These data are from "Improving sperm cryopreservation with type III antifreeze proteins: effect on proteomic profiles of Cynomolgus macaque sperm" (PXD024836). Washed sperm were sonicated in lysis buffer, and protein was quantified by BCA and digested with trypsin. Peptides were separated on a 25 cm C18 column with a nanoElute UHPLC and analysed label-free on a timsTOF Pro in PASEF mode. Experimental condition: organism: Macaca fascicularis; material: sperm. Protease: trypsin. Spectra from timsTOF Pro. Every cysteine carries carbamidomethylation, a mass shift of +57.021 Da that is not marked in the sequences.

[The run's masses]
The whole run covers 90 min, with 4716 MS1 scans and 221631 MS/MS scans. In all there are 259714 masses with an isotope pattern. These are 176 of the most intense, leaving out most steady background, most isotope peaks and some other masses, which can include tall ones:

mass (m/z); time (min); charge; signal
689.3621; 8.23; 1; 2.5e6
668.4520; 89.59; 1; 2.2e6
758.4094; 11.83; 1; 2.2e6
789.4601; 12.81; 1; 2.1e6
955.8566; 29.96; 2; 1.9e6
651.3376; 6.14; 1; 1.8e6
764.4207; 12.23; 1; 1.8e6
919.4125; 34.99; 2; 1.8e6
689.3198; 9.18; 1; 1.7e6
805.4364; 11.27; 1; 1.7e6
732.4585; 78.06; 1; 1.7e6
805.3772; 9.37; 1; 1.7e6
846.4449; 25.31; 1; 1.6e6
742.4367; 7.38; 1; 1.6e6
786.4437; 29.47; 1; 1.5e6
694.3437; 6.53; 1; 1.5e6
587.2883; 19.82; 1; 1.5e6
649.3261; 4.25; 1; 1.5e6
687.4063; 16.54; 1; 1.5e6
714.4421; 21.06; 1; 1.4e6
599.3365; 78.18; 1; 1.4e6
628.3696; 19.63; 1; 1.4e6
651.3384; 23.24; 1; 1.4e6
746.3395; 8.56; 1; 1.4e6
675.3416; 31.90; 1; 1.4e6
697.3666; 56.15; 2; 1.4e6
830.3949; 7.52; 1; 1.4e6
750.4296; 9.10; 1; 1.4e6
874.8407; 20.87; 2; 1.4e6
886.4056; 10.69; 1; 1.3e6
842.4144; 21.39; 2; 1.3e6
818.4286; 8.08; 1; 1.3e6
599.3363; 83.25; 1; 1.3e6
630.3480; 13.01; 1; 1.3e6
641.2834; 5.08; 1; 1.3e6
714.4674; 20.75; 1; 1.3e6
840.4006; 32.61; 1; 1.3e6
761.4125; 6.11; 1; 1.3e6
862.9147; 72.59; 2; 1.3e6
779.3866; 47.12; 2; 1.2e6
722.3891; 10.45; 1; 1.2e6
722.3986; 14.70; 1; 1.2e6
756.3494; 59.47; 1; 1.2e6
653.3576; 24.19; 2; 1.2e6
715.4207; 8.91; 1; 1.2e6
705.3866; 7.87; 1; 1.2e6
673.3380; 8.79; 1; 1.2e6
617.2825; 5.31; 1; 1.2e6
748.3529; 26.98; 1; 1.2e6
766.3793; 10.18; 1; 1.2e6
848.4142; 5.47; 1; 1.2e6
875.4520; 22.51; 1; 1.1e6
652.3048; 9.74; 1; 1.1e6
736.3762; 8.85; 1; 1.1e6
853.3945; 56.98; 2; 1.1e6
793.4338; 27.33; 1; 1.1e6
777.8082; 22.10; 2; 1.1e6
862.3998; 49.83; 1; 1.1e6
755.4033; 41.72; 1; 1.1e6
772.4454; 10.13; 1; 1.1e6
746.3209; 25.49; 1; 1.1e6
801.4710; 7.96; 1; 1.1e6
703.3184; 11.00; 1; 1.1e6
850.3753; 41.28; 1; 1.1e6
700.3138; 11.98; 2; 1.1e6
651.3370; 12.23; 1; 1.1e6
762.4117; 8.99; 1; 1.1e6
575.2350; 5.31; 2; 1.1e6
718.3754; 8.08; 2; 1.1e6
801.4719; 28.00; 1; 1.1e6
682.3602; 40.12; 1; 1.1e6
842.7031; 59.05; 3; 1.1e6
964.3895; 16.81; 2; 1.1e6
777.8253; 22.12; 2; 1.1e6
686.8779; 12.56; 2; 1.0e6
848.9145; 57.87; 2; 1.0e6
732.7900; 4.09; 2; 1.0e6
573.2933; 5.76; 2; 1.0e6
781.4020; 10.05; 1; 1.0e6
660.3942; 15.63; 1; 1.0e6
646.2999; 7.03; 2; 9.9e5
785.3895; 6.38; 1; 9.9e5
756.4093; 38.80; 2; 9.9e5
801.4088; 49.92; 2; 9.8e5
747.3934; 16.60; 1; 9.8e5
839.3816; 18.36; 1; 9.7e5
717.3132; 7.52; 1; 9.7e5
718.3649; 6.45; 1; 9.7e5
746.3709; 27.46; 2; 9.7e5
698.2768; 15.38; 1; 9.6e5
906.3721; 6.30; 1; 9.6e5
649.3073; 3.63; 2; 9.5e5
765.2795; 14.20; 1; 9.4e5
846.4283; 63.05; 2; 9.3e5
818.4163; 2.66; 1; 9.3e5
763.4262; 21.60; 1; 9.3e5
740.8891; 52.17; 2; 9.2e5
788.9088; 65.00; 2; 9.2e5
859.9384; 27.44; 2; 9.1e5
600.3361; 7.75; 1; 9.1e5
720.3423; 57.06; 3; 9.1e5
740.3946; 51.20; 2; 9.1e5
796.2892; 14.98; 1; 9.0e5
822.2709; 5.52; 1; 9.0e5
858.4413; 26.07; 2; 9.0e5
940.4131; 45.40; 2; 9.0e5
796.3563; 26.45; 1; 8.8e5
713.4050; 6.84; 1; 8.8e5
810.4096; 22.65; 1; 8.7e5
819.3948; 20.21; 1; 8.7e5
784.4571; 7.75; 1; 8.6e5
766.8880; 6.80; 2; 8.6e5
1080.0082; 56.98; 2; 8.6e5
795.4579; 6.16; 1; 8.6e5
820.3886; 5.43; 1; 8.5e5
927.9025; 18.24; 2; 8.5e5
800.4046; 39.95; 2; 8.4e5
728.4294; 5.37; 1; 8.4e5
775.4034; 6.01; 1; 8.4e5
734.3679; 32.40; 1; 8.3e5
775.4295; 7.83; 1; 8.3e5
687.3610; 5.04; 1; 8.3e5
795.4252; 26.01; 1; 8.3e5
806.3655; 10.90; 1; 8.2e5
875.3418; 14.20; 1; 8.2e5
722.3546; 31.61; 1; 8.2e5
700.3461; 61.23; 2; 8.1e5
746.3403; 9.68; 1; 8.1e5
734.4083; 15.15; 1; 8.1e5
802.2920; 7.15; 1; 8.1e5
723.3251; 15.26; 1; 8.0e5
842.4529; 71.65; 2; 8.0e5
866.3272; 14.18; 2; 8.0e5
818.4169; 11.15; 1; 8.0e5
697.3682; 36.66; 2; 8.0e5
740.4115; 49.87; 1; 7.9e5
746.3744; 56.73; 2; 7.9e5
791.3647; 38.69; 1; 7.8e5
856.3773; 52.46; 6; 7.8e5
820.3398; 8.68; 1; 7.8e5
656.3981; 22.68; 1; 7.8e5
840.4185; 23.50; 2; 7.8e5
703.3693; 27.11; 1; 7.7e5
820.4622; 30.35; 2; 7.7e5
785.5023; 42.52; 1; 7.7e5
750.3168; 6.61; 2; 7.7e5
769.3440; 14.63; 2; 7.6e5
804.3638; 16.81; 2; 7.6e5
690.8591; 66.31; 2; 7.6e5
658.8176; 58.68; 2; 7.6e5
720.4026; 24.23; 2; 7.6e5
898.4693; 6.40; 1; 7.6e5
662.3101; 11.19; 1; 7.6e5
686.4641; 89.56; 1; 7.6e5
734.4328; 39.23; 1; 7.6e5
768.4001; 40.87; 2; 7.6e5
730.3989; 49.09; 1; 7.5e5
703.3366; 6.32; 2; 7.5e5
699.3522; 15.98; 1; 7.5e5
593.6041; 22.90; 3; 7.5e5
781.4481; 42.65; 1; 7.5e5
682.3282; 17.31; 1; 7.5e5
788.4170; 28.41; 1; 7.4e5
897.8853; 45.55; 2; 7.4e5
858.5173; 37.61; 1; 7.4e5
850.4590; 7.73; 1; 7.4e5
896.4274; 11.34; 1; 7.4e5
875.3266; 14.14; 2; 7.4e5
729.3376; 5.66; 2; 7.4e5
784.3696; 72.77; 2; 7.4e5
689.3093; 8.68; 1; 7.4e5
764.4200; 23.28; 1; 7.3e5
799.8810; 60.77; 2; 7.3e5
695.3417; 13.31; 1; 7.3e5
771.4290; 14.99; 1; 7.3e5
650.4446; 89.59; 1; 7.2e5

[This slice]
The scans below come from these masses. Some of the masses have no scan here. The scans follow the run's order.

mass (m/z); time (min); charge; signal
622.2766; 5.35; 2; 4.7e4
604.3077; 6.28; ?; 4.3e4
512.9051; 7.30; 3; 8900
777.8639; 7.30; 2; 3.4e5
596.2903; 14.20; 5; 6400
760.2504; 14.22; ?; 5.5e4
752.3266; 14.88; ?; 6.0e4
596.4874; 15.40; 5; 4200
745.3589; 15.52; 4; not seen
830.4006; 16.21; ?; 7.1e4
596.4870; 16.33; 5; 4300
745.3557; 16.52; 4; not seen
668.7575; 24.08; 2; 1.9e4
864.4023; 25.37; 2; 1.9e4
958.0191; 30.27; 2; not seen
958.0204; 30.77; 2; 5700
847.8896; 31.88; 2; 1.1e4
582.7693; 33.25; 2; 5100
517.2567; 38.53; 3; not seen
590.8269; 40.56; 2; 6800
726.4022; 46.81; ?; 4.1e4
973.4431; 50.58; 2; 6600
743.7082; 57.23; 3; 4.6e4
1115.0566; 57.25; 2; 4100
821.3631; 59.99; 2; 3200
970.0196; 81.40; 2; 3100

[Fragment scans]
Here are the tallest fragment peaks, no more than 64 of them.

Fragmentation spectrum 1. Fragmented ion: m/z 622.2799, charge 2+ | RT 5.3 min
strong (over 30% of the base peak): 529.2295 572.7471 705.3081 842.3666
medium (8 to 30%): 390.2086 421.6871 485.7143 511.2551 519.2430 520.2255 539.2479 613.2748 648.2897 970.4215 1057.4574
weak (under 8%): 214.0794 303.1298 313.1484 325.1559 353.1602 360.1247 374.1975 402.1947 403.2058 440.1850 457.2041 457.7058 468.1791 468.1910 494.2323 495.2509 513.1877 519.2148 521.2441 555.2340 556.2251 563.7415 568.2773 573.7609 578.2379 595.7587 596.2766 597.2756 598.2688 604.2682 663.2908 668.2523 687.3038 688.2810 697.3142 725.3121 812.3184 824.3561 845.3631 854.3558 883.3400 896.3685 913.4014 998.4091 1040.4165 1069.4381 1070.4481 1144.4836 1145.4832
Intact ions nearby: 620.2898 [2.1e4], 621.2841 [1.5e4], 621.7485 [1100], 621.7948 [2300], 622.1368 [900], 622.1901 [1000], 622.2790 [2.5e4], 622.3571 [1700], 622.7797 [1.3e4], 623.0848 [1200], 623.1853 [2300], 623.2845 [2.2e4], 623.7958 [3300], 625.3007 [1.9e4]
Peak annotations: 390.2086 = y4 | 519.2430 = y5 +E | 648.2897 = y6 +E | 705.3081 = y7 +G | 353.1602 = y7++ | 842.3666 = y8 +H | 421.6871 = y8++ | 913.4014 = y9 +A | 457.2041 = y9++ | 970.4215 = y10 +G | 485.7143 = y10++ | 1057.4574 = y11 +S | 529.2295 = y11++ | 1144.4836 = y12 +S | 572.7471 = y12++ | 402.1947 = b5 | 539.2479 = b6 +H | 596.2766 = b7 +G | 725.3121 = b8 +E | 854.3558 = b9 +E | 998.4091 = b11 +GS | 1069.4381 = b12 +A | 687.3038 = y7-H2O | 688.2810 = y7-NH3 | 824.3561 = y8-H2O | 896.3685 = y9-NH3 | 1040.4165 = y11-NH3 | 520.2255 = y11-H2O++ | 563.7415 = y12-H2O++ | 313.1484 = b4-H2O | 521.2441 = b6-H2O | 374.1975 = a5 | 511.2551 = a6 | 568.2773 = a7 | 697.3142 = a8 | 613.2748 = p-H2O++ | 1145.4832 = y12 M+1
Ranking:
1. VSSGAHGEEGSAR: 99%

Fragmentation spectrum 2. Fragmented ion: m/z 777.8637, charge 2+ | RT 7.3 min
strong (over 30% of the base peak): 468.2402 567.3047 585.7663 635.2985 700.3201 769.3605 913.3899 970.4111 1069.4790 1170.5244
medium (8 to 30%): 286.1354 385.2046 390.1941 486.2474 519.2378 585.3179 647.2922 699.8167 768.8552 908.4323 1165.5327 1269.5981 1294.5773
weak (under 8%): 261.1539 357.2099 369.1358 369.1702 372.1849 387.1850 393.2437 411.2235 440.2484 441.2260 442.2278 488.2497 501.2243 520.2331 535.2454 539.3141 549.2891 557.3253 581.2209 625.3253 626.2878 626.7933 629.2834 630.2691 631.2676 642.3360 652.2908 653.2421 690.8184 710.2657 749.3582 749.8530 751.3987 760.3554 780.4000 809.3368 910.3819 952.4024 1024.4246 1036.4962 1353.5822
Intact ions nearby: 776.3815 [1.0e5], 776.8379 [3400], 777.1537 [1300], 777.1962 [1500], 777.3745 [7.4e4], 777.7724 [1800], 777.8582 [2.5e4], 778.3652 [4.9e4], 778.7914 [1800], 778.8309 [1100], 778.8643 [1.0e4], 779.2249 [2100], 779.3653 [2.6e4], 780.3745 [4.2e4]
Peak annotations: 261.1539 = y3 +GGK | 390.1941 = y4 +E | 519.2378 = y5 +E | 647.2922 = y6 +Q | 913.3899 = y8 +HE | 970.4111 = y9 +G | 1069.4790 = y10 +V | 535.2454 = y10++ | 1170.5244 = y11 +T | 585.7663 = y11++ | 1269.5981 = y12 +V | 635.2985 = y12++ | 699.8167 = y13++ +E | 749.3582 = y14++ +V | 286.1354 = b3 +GVE | 385.2046 = b4 +V | 486.2474 = b5 +T | 585.3179 = b6 +V | 642.3360 = b7 +G | 908.4323 = b9 +HE | 1036.4962 = b10 +Q | 1165.5327 = b11 +E | 1294.5773 = b12 +E | 372.1849 = y4-H2O | 501.2243 = y5-H2O | 629.2834 = y6-H2O | 630.2691 = y6-NH3 | 952.4024 = y9-H2O | 626.2878 = y12-H2O++ | 626.7933 = y12-NH3++ | 690.8184 = y13-H2O++ | 468.2402 = b5-H2O | 567.3047 = b6-H2O | 357.2099 = a4 | 557.3253 = a6 | 768.8552 = p-H2O++ | 769.3605 = p-NH3++ | 700.3201 = y13++ M+1 | 749.8530 = y14++ M+1
Ranking:
1. GVEVTVGHEQEEGGK: 99%

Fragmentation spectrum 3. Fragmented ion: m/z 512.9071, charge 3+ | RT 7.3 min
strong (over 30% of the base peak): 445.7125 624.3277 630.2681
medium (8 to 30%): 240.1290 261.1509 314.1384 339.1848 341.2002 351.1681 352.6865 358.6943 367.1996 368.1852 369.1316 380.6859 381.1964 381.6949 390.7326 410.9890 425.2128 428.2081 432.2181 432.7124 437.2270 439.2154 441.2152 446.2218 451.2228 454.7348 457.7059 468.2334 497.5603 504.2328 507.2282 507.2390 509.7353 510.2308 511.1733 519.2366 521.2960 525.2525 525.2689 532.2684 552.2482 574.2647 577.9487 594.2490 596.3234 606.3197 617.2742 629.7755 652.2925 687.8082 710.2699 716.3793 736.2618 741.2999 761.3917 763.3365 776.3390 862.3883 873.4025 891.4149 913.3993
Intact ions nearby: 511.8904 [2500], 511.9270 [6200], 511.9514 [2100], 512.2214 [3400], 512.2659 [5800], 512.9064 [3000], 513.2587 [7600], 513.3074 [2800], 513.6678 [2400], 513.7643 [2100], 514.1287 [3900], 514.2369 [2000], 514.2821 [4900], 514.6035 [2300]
Peak annotations: none made
Ranking: unknown

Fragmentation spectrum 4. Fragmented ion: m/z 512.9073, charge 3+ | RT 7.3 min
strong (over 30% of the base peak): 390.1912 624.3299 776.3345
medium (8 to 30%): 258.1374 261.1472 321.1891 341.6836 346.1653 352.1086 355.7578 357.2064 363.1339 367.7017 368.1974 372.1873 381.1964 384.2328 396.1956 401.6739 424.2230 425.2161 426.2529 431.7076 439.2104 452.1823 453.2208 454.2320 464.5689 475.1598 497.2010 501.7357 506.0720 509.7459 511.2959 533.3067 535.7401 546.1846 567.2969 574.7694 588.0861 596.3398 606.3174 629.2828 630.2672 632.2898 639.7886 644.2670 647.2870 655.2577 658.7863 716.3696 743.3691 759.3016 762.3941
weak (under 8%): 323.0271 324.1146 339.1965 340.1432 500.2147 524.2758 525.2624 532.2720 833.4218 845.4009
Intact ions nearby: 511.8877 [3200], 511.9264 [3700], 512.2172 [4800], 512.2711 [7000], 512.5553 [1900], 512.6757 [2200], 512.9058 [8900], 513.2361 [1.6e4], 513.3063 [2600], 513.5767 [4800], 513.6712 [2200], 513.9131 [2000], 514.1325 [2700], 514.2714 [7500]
Peak annotations: 390.1912 = y4 | 647.2870 = y6 +QE | 776.3345 = y7 +E | 624.3299 = b7 | 381.1964 = b8++ +H | 509.7459 = b10++ +EQ | 372.1873 = y4-H2O | 629.2828 = y6-H2O | 630.2672 = y6-NH3 | 759.3016 = y7-NH3 | 606.3174 = b7-H2O | 743.3691 = b8-H2O | 658.7863 = b13-NH3++ | 339.1965 = int VT(-h2o)VG | 452.1823 = int GHEQ
Ranking:
1. GVEVT(-h2o)VGHEQEEGGK: 25%
2. GVE(-h2o)VTVGHEQEEGGK: 15%
The doubt is over which residue is modified.

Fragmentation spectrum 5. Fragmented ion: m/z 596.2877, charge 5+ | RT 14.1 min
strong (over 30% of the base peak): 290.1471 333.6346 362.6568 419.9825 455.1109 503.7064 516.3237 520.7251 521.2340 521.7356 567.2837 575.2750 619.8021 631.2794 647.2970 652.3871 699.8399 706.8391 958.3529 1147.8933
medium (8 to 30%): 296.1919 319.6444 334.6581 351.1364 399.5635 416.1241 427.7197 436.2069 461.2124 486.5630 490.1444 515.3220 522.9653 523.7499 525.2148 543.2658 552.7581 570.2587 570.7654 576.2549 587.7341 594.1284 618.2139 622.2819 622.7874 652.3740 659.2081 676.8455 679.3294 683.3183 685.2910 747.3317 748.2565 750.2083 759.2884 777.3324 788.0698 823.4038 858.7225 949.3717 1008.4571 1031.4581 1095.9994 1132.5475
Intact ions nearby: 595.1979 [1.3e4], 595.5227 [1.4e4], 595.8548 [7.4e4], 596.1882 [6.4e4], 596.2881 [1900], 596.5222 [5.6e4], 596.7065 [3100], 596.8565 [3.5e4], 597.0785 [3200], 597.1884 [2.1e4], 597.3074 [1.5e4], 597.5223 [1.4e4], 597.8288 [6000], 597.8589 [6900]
Peak annotations: 515.3220 = y4 | 652.3871 = y5 +H | 1132.5475 = y10 | 699.8399 = y12++ +HE | 619.8021 = b12++ | 622.7874 = y11-NH3++
Ranking:
1. HQHGSHGALDVVIVEHEGDGNHHLVQR: 60%

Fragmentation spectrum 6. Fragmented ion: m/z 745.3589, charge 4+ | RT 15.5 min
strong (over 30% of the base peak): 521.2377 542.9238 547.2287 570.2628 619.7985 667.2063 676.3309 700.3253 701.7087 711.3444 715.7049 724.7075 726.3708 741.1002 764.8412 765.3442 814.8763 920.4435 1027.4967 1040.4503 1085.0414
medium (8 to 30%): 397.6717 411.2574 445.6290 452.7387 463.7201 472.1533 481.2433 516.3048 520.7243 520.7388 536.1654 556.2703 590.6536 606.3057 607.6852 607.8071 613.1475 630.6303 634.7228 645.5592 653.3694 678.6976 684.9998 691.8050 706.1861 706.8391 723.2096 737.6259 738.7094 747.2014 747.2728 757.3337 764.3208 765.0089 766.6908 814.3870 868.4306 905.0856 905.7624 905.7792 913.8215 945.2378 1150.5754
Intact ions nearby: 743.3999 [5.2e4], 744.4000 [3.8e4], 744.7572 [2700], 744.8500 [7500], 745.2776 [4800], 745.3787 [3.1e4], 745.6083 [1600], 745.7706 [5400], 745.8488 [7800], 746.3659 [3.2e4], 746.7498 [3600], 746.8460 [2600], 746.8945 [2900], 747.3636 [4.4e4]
Peak annotations: 516.3048 = y4 | 653.3694 = y5 +H | 452.7387 = y7++ +NH | 481.2433 = y8++ +G | 700.3253 = y12++ | 764.8412 = y13++ +E | 814.3870 = y14++ +V | 920.4435 = y16++ +VI | 1027.4967 = y18++ +DV | 905.0856 = y25+++ | 547.2287 = b5 | 1040.4503 = b10 | 520.7388 = b10++ | 570.2628 = b11++ +V | 619.7985 = b12++ +V | 676.3309 = b13++ +I | 691.8050 = y12-NH3++ | 397.6717 = b8-H2O++ | 741.1002 = p-NH3++++ | 765.3442 = y13++ M+1
Ranking:
1. HQHGSHGALDVVIVEHEGDGNHHLVQ(deam)R: 80%

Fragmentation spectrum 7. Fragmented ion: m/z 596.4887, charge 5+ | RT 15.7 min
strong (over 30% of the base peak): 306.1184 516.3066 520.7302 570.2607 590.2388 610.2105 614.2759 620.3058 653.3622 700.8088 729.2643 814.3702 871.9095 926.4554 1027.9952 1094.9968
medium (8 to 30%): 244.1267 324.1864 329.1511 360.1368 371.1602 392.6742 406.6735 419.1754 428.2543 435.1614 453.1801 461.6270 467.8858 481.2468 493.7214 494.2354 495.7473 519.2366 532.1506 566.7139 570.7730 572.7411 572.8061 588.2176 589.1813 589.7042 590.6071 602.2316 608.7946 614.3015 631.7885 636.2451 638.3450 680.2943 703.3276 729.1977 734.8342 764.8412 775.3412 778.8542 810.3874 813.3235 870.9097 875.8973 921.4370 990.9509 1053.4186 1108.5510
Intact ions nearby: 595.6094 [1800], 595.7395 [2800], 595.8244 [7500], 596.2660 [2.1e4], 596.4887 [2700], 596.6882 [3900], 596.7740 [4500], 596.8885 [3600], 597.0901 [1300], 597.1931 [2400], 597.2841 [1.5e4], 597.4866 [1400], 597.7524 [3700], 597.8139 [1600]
Peak annotations: 516.3066 = y4 | 653.3622 = y5 +H | 481.2468 = y8++ +GNH | 631.7885 = y11++ +EGD | 764.8412 = y13++ +EH | 814.3702 = y14++ +V | 870.9097 = y15++ +I | 371.1602 = b7++ | 406.6735 = b8++ +A | 520.7302 = b10++ +LD | 570.2607 = b11++ +V | 1094.9968 = b21++ | 419.1754 = int HGSH
Ranking:
1. HQHGSHGALDVVIVEHEGDGNHHLVQ(deam)R: 85%

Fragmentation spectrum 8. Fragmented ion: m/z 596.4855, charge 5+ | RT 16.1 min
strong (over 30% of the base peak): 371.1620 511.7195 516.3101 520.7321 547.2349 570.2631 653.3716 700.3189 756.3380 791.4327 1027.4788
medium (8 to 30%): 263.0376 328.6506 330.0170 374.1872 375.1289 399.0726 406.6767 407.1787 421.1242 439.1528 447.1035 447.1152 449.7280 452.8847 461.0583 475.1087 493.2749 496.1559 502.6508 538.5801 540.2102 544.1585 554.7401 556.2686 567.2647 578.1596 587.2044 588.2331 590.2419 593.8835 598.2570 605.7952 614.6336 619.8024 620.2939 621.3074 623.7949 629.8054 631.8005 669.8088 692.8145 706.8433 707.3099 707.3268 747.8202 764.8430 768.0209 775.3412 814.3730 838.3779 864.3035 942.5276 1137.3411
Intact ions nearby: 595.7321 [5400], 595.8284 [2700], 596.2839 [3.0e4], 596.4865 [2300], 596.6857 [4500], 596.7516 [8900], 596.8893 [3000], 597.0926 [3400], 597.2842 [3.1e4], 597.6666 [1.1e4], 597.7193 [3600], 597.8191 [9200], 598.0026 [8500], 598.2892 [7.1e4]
The same precursor as scan 7 and at about the same time. Shared peaks include that scan's b8++, b10++, b11++, y4, y5, y11++, y13++ and y14++.
Peak annotations: 516.3101 = y4 | 653.3716 = y5 +H | 567.2647 = y10++ | 631.8005 = y11++ +E | 700.3189 = y12++ +H | 764.8430 = y13++ +E | 814.3730 = y14++ +V | 1027.4788 = y18++ | 547.2349 = b5 | 371.1620 = b7++ +HG | 406.6767 = b8++ +A | 520.7321 = b10++ +LD | 570.2631 = b11++ +V | 619.8024 = b12++ +V | 756.3380 = y13-NH3++ | 511.7195 = b10-H2O++ | 439.1528 = int HEGD
Ranking:
1. HQHGSHGALDVVIVEHEGDGNHHLVQ(deam)R: 95%

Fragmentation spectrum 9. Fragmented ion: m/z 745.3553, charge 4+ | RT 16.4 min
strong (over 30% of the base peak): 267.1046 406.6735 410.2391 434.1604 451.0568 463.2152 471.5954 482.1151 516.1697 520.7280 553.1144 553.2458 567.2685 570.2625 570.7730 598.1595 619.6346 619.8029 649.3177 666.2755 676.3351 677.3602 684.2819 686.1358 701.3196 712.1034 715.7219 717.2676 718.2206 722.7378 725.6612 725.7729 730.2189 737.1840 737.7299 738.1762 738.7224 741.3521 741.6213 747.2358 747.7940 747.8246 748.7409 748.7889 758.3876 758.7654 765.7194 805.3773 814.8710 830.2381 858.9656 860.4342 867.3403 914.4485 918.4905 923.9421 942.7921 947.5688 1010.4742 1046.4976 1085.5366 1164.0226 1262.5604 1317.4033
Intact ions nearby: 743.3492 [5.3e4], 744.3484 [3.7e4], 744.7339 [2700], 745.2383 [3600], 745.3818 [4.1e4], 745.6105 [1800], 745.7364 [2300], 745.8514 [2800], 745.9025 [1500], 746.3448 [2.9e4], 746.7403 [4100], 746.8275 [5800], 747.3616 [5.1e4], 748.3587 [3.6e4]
Peak annotations: 567.2685 = y10++ | 1262.5604 = y11 +E | 765.7194 = y21+++ | 684.2819 = b6 | 406.6735 = b8++ +GA | 463.2152 = b9++ +L | 520.7280 = b10++ +D | 570.2625 = b11++ +V | 619.8029 = b12++ +V | 676.3351 = b13++ +I | 1164.0226 = b22++ | 805.3773 = y14-H2O++ | 666.2755 = b6-H2O | 914.4485 = b17-H2O++
Ranking:
1. HQHGSHGALDVVIVEHEGDGN(deam)HHLVQR: 50%
2. HQHGSHGALDVVIVEHEGDGNHHLVQ(deam)R: 25%
The doubt is over which residue is modified.

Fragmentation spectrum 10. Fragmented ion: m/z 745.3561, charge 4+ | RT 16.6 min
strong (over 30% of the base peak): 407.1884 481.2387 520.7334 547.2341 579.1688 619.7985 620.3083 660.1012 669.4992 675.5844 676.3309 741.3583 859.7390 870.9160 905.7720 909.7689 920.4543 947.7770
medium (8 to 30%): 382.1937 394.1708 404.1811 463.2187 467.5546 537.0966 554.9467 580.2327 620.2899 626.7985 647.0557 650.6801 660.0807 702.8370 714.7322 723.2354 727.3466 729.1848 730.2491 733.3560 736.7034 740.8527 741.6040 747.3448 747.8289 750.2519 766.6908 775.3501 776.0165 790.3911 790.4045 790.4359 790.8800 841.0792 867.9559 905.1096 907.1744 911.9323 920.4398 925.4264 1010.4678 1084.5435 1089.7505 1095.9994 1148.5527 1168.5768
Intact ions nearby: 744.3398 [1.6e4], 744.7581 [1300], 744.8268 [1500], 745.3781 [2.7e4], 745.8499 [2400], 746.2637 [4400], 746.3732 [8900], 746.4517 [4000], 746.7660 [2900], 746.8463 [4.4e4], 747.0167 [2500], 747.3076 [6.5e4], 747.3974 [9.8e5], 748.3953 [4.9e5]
The same neutral mass as scan 8, at another charge and at about the same time. Shared peaks include that scan's b5, b10++ and b12++.
Peak annotations: 790.4359 = y6 | 870.9160 = y15++ | 920.4543 = y16++ +V | 905.1096 = y25+++ | 947.7770 = y26+++ +Q | 547.2341 = b5 | 925.4264 = b9 | 463.2187 = b9++ | 520.7334 = b10++ +D | 619.7985 = b12++ +VV | 676.3309 = b13++ +I | 790.4045 = b15++ +VE | 776.0165 = b22+++ | 911.9323 = y16-NH3++ | 740.8527 = p-H2O++++
Ranking:
1. HQHGSHGALDVVIVEHEGDGNHHLVQ(deam)R: 55%
2. HQHGSHGALDVVIVEHEGDGN(deam)HHLVQR: 25%
The doubt is over which residue is modified.

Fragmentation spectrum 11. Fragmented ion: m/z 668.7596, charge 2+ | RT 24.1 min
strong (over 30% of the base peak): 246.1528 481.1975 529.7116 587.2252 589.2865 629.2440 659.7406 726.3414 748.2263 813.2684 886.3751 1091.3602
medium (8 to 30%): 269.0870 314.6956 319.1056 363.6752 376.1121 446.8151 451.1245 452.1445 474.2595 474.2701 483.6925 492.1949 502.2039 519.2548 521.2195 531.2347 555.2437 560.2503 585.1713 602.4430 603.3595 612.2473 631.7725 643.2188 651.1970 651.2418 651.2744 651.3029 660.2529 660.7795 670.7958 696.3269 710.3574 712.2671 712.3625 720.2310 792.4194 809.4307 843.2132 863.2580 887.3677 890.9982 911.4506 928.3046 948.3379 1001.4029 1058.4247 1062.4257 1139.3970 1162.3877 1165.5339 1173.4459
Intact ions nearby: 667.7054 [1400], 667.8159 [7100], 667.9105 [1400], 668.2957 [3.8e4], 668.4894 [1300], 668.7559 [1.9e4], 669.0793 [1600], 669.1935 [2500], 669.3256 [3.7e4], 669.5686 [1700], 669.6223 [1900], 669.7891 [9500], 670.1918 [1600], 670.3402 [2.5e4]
Peak annotations: 246.1528 = y2 +AR | 474.2701 = y4 +LD | 589.2865 = y5 +D | 726.3414 = y6 +H | 363.6752 = y6++ | 886.3751 = y7 +C | 1001.4029 = y8 +D | 1058.4247 = y9 +G | 529.7116 = y9++ | 1173.4459 = y10 +D | 587.2252 = y10++ | 748.2263 = b6 | 863.2580 = b7 +D | 1091.3602 = b9 +LD | 1162.3877 = b10 +A | 492.1949 = y8-H2O++ | 720.2310 = a6 | 659.7406 = p-H2O++ | 660.2529 = p-NH3++ | 481.1975 = int HDLD
Ranking:
1. YDGDCHDLDAR: 99%

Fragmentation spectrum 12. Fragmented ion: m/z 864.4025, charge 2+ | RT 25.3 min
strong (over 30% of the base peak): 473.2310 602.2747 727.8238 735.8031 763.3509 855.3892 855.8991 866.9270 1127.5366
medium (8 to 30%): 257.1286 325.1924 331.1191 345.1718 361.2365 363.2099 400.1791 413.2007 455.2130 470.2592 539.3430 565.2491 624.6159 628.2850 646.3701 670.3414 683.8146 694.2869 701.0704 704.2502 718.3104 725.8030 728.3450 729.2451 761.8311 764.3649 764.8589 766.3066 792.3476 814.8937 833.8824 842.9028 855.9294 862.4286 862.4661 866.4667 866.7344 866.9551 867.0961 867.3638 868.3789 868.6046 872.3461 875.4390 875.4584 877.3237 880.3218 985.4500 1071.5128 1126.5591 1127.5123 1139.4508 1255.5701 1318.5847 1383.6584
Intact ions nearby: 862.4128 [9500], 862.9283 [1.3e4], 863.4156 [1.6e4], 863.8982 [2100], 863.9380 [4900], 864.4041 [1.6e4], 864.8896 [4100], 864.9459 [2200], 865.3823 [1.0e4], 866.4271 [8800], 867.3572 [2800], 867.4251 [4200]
Peak annotations: 361.2365 = y3 +TIK | 646.3701 = y6 +GVE | 875.4390 = y8 +ND | 1126.5591 = y11 +GGH | 1255.5701 = y12 +E | 628.2850 = y12++ | 1383.6584 = y13 +Q | 763.3509 = y15++ +AA | 345.1718 = b4 | 473.2310 = b5 +Q | 602.2747 = b6 +E | 1139.4508 = b12 | 683.8146 = y13-NH3++ | 455.2130 = b5-H2O | 725.8030 = b15-H2O++ | 855.3892 = p-H2O++ | 855.8991 = p-NH3++ | 400.1791 = int AAQE
Ranking:
1. TTAAQEGGHNDGVETIK: 65%

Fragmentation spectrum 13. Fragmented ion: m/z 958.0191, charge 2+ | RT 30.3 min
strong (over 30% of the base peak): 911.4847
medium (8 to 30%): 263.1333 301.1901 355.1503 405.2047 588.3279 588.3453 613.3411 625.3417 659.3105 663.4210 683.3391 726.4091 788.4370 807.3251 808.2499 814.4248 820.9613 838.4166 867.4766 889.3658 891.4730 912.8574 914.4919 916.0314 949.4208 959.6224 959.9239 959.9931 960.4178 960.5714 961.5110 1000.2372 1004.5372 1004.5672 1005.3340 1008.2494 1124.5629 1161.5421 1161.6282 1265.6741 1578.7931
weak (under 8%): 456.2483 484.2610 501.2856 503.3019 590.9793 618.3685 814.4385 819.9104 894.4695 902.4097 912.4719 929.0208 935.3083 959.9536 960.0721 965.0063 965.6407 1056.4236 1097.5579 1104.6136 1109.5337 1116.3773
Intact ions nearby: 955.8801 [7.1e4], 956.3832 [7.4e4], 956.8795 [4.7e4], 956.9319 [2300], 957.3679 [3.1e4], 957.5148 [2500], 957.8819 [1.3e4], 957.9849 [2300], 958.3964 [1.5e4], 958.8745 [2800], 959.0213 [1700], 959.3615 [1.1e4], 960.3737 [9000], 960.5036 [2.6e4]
Peak annotations: 588.3453 = y5 | 814.4385 = y7 +PE | 911.4847 = y8 +P | 456.2483 = y8++ | 1161.6282 = y10 +HL | 263.1333 = b2 +VY | 891.4730 = b7 | 1004.5672 = b8 +L | 894.4695 = y8-NH3
Ranking:
1. VYLQLHHLPPEQLATR: 85%

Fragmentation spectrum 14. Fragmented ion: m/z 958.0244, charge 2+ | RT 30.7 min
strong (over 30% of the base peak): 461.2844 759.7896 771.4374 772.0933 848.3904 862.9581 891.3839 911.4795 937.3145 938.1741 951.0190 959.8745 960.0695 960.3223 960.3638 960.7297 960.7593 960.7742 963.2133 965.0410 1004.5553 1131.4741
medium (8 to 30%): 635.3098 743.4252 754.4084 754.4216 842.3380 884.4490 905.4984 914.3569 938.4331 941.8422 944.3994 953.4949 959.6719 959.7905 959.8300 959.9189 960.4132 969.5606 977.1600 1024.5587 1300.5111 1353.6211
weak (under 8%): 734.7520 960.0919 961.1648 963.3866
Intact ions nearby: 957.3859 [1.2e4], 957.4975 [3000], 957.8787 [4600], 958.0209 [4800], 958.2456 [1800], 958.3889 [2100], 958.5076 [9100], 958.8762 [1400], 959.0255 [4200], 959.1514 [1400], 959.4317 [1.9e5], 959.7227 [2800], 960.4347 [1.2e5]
Peak annotations: 911.4795 = y8 | 1024.5587 = y9 +L | 754.4216 = b6 | 1004.5553 = b8 +HL
Ranking:
1. VYLQLHHLPPEQLATR: 35%

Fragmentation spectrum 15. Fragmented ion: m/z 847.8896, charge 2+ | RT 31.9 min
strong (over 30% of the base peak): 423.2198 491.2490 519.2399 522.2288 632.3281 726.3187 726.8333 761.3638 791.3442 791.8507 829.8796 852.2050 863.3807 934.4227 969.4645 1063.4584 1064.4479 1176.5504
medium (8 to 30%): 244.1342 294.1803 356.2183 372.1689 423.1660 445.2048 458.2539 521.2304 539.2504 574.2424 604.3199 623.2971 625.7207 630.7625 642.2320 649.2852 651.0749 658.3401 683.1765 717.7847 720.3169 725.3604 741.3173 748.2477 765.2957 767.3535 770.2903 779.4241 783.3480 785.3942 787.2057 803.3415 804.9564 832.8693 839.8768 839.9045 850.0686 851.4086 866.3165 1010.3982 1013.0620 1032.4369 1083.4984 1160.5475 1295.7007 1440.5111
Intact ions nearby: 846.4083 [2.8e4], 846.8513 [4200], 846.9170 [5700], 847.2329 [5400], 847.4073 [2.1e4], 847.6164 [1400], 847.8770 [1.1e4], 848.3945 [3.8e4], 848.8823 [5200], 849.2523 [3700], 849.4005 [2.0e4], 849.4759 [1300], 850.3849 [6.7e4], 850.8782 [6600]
Peak annotations: 294.1803 = y2 +FK | 423.2198 = y3 +E | 726.3187 = y6 +STD | 863.3807 = y7 +H | 934.4227 = y8 +A | 1063.4584 = y9 +E | 1176.5504 = y10 +I | 726.8333 = y12++ +EF | 791.3442 = y13++ +E | 372.1689 = b3 +IEE | 519.2399 = b4 +F | 632.3281 = b5 +I | 761.3638 = b6 +E | 969.4645 = b8 +AH | 521.2304 = y4-NH3 | 491.2490 = a4
Ranking:
1. IEEFIEAHSTDEFK: 65%
2. IEEFLEAHSTDEFK: 30%
Mass alone cannot separate the I and L versions.

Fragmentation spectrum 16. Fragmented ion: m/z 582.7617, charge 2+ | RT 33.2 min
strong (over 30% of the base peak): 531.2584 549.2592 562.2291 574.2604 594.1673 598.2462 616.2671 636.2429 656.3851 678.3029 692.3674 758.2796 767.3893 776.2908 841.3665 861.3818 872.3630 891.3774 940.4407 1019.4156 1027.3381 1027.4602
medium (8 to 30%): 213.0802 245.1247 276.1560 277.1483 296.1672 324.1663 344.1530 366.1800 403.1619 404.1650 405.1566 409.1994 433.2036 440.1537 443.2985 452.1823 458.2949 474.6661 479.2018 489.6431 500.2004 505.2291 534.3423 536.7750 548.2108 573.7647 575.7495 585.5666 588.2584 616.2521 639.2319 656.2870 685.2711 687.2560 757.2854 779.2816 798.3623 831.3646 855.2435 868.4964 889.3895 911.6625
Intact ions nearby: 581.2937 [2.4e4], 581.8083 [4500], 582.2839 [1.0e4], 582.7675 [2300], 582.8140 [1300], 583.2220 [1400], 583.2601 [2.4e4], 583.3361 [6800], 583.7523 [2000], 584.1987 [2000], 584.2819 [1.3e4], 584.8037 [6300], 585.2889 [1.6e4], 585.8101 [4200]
Peak annotations: 276.1560 = y2 +EK | 549.2592 = y4 +CI | 678.3029 = y5 +E | 841.3665 = y6 +Y | 940.4407 = y7 +V | 1027.4602 = y8 +S | 324.1663 = b3 +HSV | 616.2671 = b5 +YE | 776.2908 = b6 +C | 889.3895 = b7 +I | 531.2584 = y4-H2O | 505.2291 = y8-H2O++ | 598.2462 = b5-H2O | 758.2796 = b6-H2O | 296.1672 = a3 | 861.3818 = a7 | 573.7647 = p-H2O++ | 574.2604 = p-NH3++ | 403.1619 = int ECI
Ranking:
1. HSVYECIEK: 99%

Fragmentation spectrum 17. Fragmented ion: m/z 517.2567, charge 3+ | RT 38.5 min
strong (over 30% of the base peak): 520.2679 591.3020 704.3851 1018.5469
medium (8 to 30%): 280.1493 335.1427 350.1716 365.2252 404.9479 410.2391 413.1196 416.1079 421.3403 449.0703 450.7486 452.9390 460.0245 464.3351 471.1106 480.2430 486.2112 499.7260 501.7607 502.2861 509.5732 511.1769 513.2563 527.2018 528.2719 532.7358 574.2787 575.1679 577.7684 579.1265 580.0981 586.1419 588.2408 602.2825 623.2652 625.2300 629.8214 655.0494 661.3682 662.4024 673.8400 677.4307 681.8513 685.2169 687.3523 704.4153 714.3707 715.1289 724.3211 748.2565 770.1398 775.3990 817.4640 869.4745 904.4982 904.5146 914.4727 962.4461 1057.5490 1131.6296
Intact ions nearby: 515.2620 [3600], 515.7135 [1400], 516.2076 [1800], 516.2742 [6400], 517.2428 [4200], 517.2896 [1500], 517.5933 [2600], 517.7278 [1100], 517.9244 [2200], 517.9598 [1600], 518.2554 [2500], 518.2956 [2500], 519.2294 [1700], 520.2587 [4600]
Peak annotations: 520.2679 = y4 | 591.3020 = y5 +A | 704.3851 = y6 +I | 817.4640 = y7 +L | 904.5146 = y8 +S | 1018.5469 = y9 +N | 1131.6296 = y10 +L | 574.2787 = y5-NH3 | 687.3523 = y6-NH3
Ranking:
1. STDDLNSLIAHAHR: 99%

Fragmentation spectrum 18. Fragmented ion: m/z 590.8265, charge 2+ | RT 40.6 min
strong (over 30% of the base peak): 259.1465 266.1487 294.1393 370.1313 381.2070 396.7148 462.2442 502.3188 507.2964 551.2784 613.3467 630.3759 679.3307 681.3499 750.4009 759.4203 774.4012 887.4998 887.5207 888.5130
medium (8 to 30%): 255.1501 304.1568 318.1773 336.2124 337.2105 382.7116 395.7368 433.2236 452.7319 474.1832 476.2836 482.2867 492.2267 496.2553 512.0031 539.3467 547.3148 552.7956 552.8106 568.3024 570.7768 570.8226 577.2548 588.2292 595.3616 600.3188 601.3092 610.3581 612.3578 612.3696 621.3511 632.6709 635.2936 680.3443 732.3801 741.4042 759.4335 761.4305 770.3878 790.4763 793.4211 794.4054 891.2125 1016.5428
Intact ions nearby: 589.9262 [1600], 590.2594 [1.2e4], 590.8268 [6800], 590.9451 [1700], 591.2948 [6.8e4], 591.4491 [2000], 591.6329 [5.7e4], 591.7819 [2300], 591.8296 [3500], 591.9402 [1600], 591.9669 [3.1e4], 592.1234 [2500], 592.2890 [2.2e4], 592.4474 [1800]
Peak annotations: none made
Ranking: unknown

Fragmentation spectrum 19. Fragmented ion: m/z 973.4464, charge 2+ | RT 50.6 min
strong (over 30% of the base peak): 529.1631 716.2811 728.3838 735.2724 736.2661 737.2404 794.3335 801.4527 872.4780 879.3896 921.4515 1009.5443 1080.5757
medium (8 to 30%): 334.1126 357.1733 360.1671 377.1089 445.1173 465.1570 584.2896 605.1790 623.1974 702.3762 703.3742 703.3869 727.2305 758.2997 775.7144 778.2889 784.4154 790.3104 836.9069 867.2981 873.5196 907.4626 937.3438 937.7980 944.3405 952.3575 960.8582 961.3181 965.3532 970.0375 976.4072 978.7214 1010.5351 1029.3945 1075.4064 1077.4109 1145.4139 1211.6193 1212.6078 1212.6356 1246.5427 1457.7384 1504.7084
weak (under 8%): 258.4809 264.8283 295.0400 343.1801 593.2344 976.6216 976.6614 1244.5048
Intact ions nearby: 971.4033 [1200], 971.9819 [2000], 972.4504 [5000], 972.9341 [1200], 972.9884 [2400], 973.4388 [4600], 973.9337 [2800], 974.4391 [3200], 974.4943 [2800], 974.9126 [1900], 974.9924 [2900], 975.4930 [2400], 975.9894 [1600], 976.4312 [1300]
Peak annotations: 702.3762 = y6 | 801.4527 = y7 +V | 872.4780 = y8 +A | 1009.5443 = y9 +H | 1080.5757 = y10 +A | 1211.6193 = y11 +M | 728.3838 = y13++ +ML | 735.2724 = b7 | 937.3438 = b9 +MA | 1244.5048 = b12 +HAV | 784.4154 = y7-NH3 | 377.1089 = int CSE
Ranking:
1. GGCSEMLMAHAVTQLANR: 60%

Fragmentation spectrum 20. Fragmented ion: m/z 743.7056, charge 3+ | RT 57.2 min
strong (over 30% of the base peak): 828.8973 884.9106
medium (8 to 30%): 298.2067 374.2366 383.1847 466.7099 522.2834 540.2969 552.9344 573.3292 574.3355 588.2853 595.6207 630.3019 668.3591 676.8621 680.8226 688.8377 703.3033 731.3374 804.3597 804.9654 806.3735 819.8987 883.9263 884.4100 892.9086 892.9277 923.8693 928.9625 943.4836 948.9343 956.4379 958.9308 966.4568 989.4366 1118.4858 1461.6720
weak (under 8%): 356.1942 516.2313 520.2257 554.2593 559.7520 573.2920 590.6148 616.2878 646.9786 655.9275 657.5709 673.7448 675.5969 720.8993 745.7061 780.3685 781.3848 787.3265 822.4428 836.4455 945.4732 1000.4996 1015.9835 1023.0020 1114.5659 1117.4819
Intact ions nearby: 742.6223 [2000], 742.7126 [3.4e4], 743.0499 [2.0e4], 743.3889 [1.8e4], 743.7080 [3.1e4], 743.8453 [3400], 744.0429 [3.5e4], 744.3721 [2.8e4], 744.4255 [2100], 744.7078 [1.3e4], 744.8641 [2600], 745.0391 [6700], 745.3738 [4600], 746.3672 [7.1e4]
Peak annotations: 588.2853 = y4 | 703.3033 = y5 +D | 804.3597 = y6 +T | 466.7099 = y7++ +Q | 989.4366 = y8 +G | 1117.4819 = y9 +Q | 780.3685 = y13++ | 828.8973 = y14++ +P | 892.9277 = y15++ +Q | 966.4568 = y16++ +F | 1023.0020 = y17++ +L | 298.2067 = b3 +ALL | 573.3292 = b5 +FQ | 787.3265 = y6-NH3 | 819.8987 = y14-H2O++ | 883.9263 = y15-H2O++ | 884.4100 = y15-NH3++ | 540.2969 = int PVTEL | 668.3591 = int PVTELQ | 884.9106 = y15-NH3++ M+1
Ranking:
1. ALLFQPVTELQGQTDFEHR: 99%

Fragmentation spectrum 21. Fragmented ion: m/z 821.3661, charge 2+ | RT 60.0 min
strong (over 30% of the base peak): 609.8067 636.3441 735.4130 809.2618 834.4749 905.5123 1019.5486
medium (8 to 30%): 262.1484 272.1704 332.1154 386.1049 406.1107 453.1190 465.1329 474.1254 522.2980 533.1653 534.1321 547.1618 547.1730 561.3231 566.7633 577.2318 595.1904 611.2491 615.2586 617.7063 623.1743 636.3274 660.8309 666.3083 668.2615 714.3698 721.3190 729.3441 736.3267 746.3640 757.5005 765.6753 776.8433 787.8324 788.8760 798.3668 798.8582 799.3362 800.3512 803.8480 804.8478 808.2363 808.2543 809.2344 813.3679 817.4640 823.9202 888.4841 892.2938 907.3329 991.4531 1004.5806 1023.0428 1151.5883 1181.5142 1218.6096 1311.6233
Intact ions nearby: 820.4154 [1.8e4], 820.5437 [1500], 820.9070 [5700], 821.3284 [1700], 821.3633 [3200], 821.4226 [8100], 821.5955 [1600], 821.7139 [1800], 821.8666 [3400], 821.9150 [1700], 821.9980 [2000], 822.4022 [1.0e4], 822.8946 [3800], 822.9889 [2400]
Peak annotations: 262.1484 = y2 +SR | 522.2980 = y4 +FL | 636.3441 = y5 +N | 735.4130 = y6 +V | 834.4749 = y7 +V | 905.5123 = y8 +A | 1019.5486 = y9 +N | 623.1743 = b5 | 808.2543 = b7 +NA | 888.4841 = y8-NH3 | 474.1254 = b4-H2O
Ranking:
1. SDECMNAVVNFLSR: 99%

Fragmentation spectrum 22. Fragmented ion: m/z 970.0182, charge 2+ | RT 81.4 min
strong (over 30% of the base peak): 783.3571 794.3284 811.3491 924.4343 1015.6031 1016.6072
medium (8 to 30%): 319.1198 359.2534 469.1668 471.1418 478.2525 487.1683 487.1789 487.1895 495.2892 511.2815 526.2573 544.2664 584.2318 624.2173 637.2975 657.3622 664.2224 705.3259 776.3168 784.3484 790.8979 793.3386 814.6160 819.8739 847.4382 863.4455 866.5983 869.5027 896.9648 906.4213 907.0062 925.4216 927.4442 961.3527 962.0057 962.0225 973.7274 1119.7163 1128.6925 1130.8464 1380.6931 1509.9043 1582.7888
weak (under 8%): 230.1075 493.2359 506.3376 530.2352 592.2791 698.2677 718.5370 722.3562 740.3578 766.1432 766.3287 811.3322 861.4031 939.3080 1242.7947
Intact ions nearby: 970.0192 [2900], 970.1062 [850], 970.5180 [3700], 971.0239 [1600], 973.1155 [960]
Peak annotations: 506.3376 = y4 | 1015.6031 = y9 | 1128.6925 = y10 +I | 1509.9043 = y14 | 487.1789 = b5 | 584.2318 = b6 +P | 698.2677 = b7 +N | 811.3491 = b8 +I | 924.4343 = b9 +I | 469.1668 = b5-H2O | 793.3386 = b8-H2O | 794.3284 = b8-NH3 | 906.4213 = b9-H2O | 783.3571 = a8
Ranking:
1. EGDQGPNIIPADIIFIVK: 90%

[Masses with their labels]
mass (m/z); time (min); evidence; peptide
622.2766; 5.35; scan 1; VSSGAHGEEGSAR
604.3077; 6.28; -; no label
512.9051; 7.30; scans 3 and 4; GVEVT(-h2o)VGHEQEEGGK (only a guess)
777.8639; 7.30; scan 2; GVEVTVGHEQEEGGK
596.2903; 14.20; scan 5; HQHGSHGALDVVIVEHEGDGNHHLVQR (uncertain)
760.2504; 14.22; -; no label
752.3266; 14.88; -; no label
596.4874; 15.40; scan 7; HQHGSHGALDVVIVEHEGDGNHHLVQ(deam)R
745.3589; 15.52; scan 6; HQHGSHGALDVVIVEHEGDGNHHLVQ(deam)R (uncertain)
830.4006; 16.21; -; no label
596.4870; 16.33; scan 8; HQHGSHGALDVVIVEHEGDGNHHLVQ(deam)R
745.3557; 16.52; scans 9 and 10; HQHGSHGALDVVIVEHEGDGNHHLVQ(deam)R (site uncertain)
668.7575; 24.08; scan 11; YDGDCHDLDAR
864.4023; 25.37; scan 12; TTAAQEGGHNDGVETIK (uncertain)
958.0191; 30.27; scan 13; VYLQLHHLPPEQLATR
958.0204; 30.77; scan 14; VYLQLHHLPPEQLATR (only a guess)
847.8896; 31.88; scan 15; IEEFIEAHSTDEFK (I or L uncertain)
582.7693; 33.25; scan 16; HSVYECIEK
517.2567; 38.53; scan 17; STDDLNSLIAHAHR
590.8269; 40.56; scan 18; no label
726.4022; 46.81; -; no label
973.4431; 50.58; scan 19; GGCSEMLMAHAVTQLANR (uncertain)
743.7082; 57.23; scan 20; ALLFQPVTELQGQTDFEHR
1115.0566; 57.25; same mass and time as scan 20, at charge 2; ALLFQPVTELQGQTDFEHR
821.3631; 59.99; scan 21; SDECMNAVVNFLSR
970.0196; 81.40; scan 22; EGDQGPNIIPADIIFIVK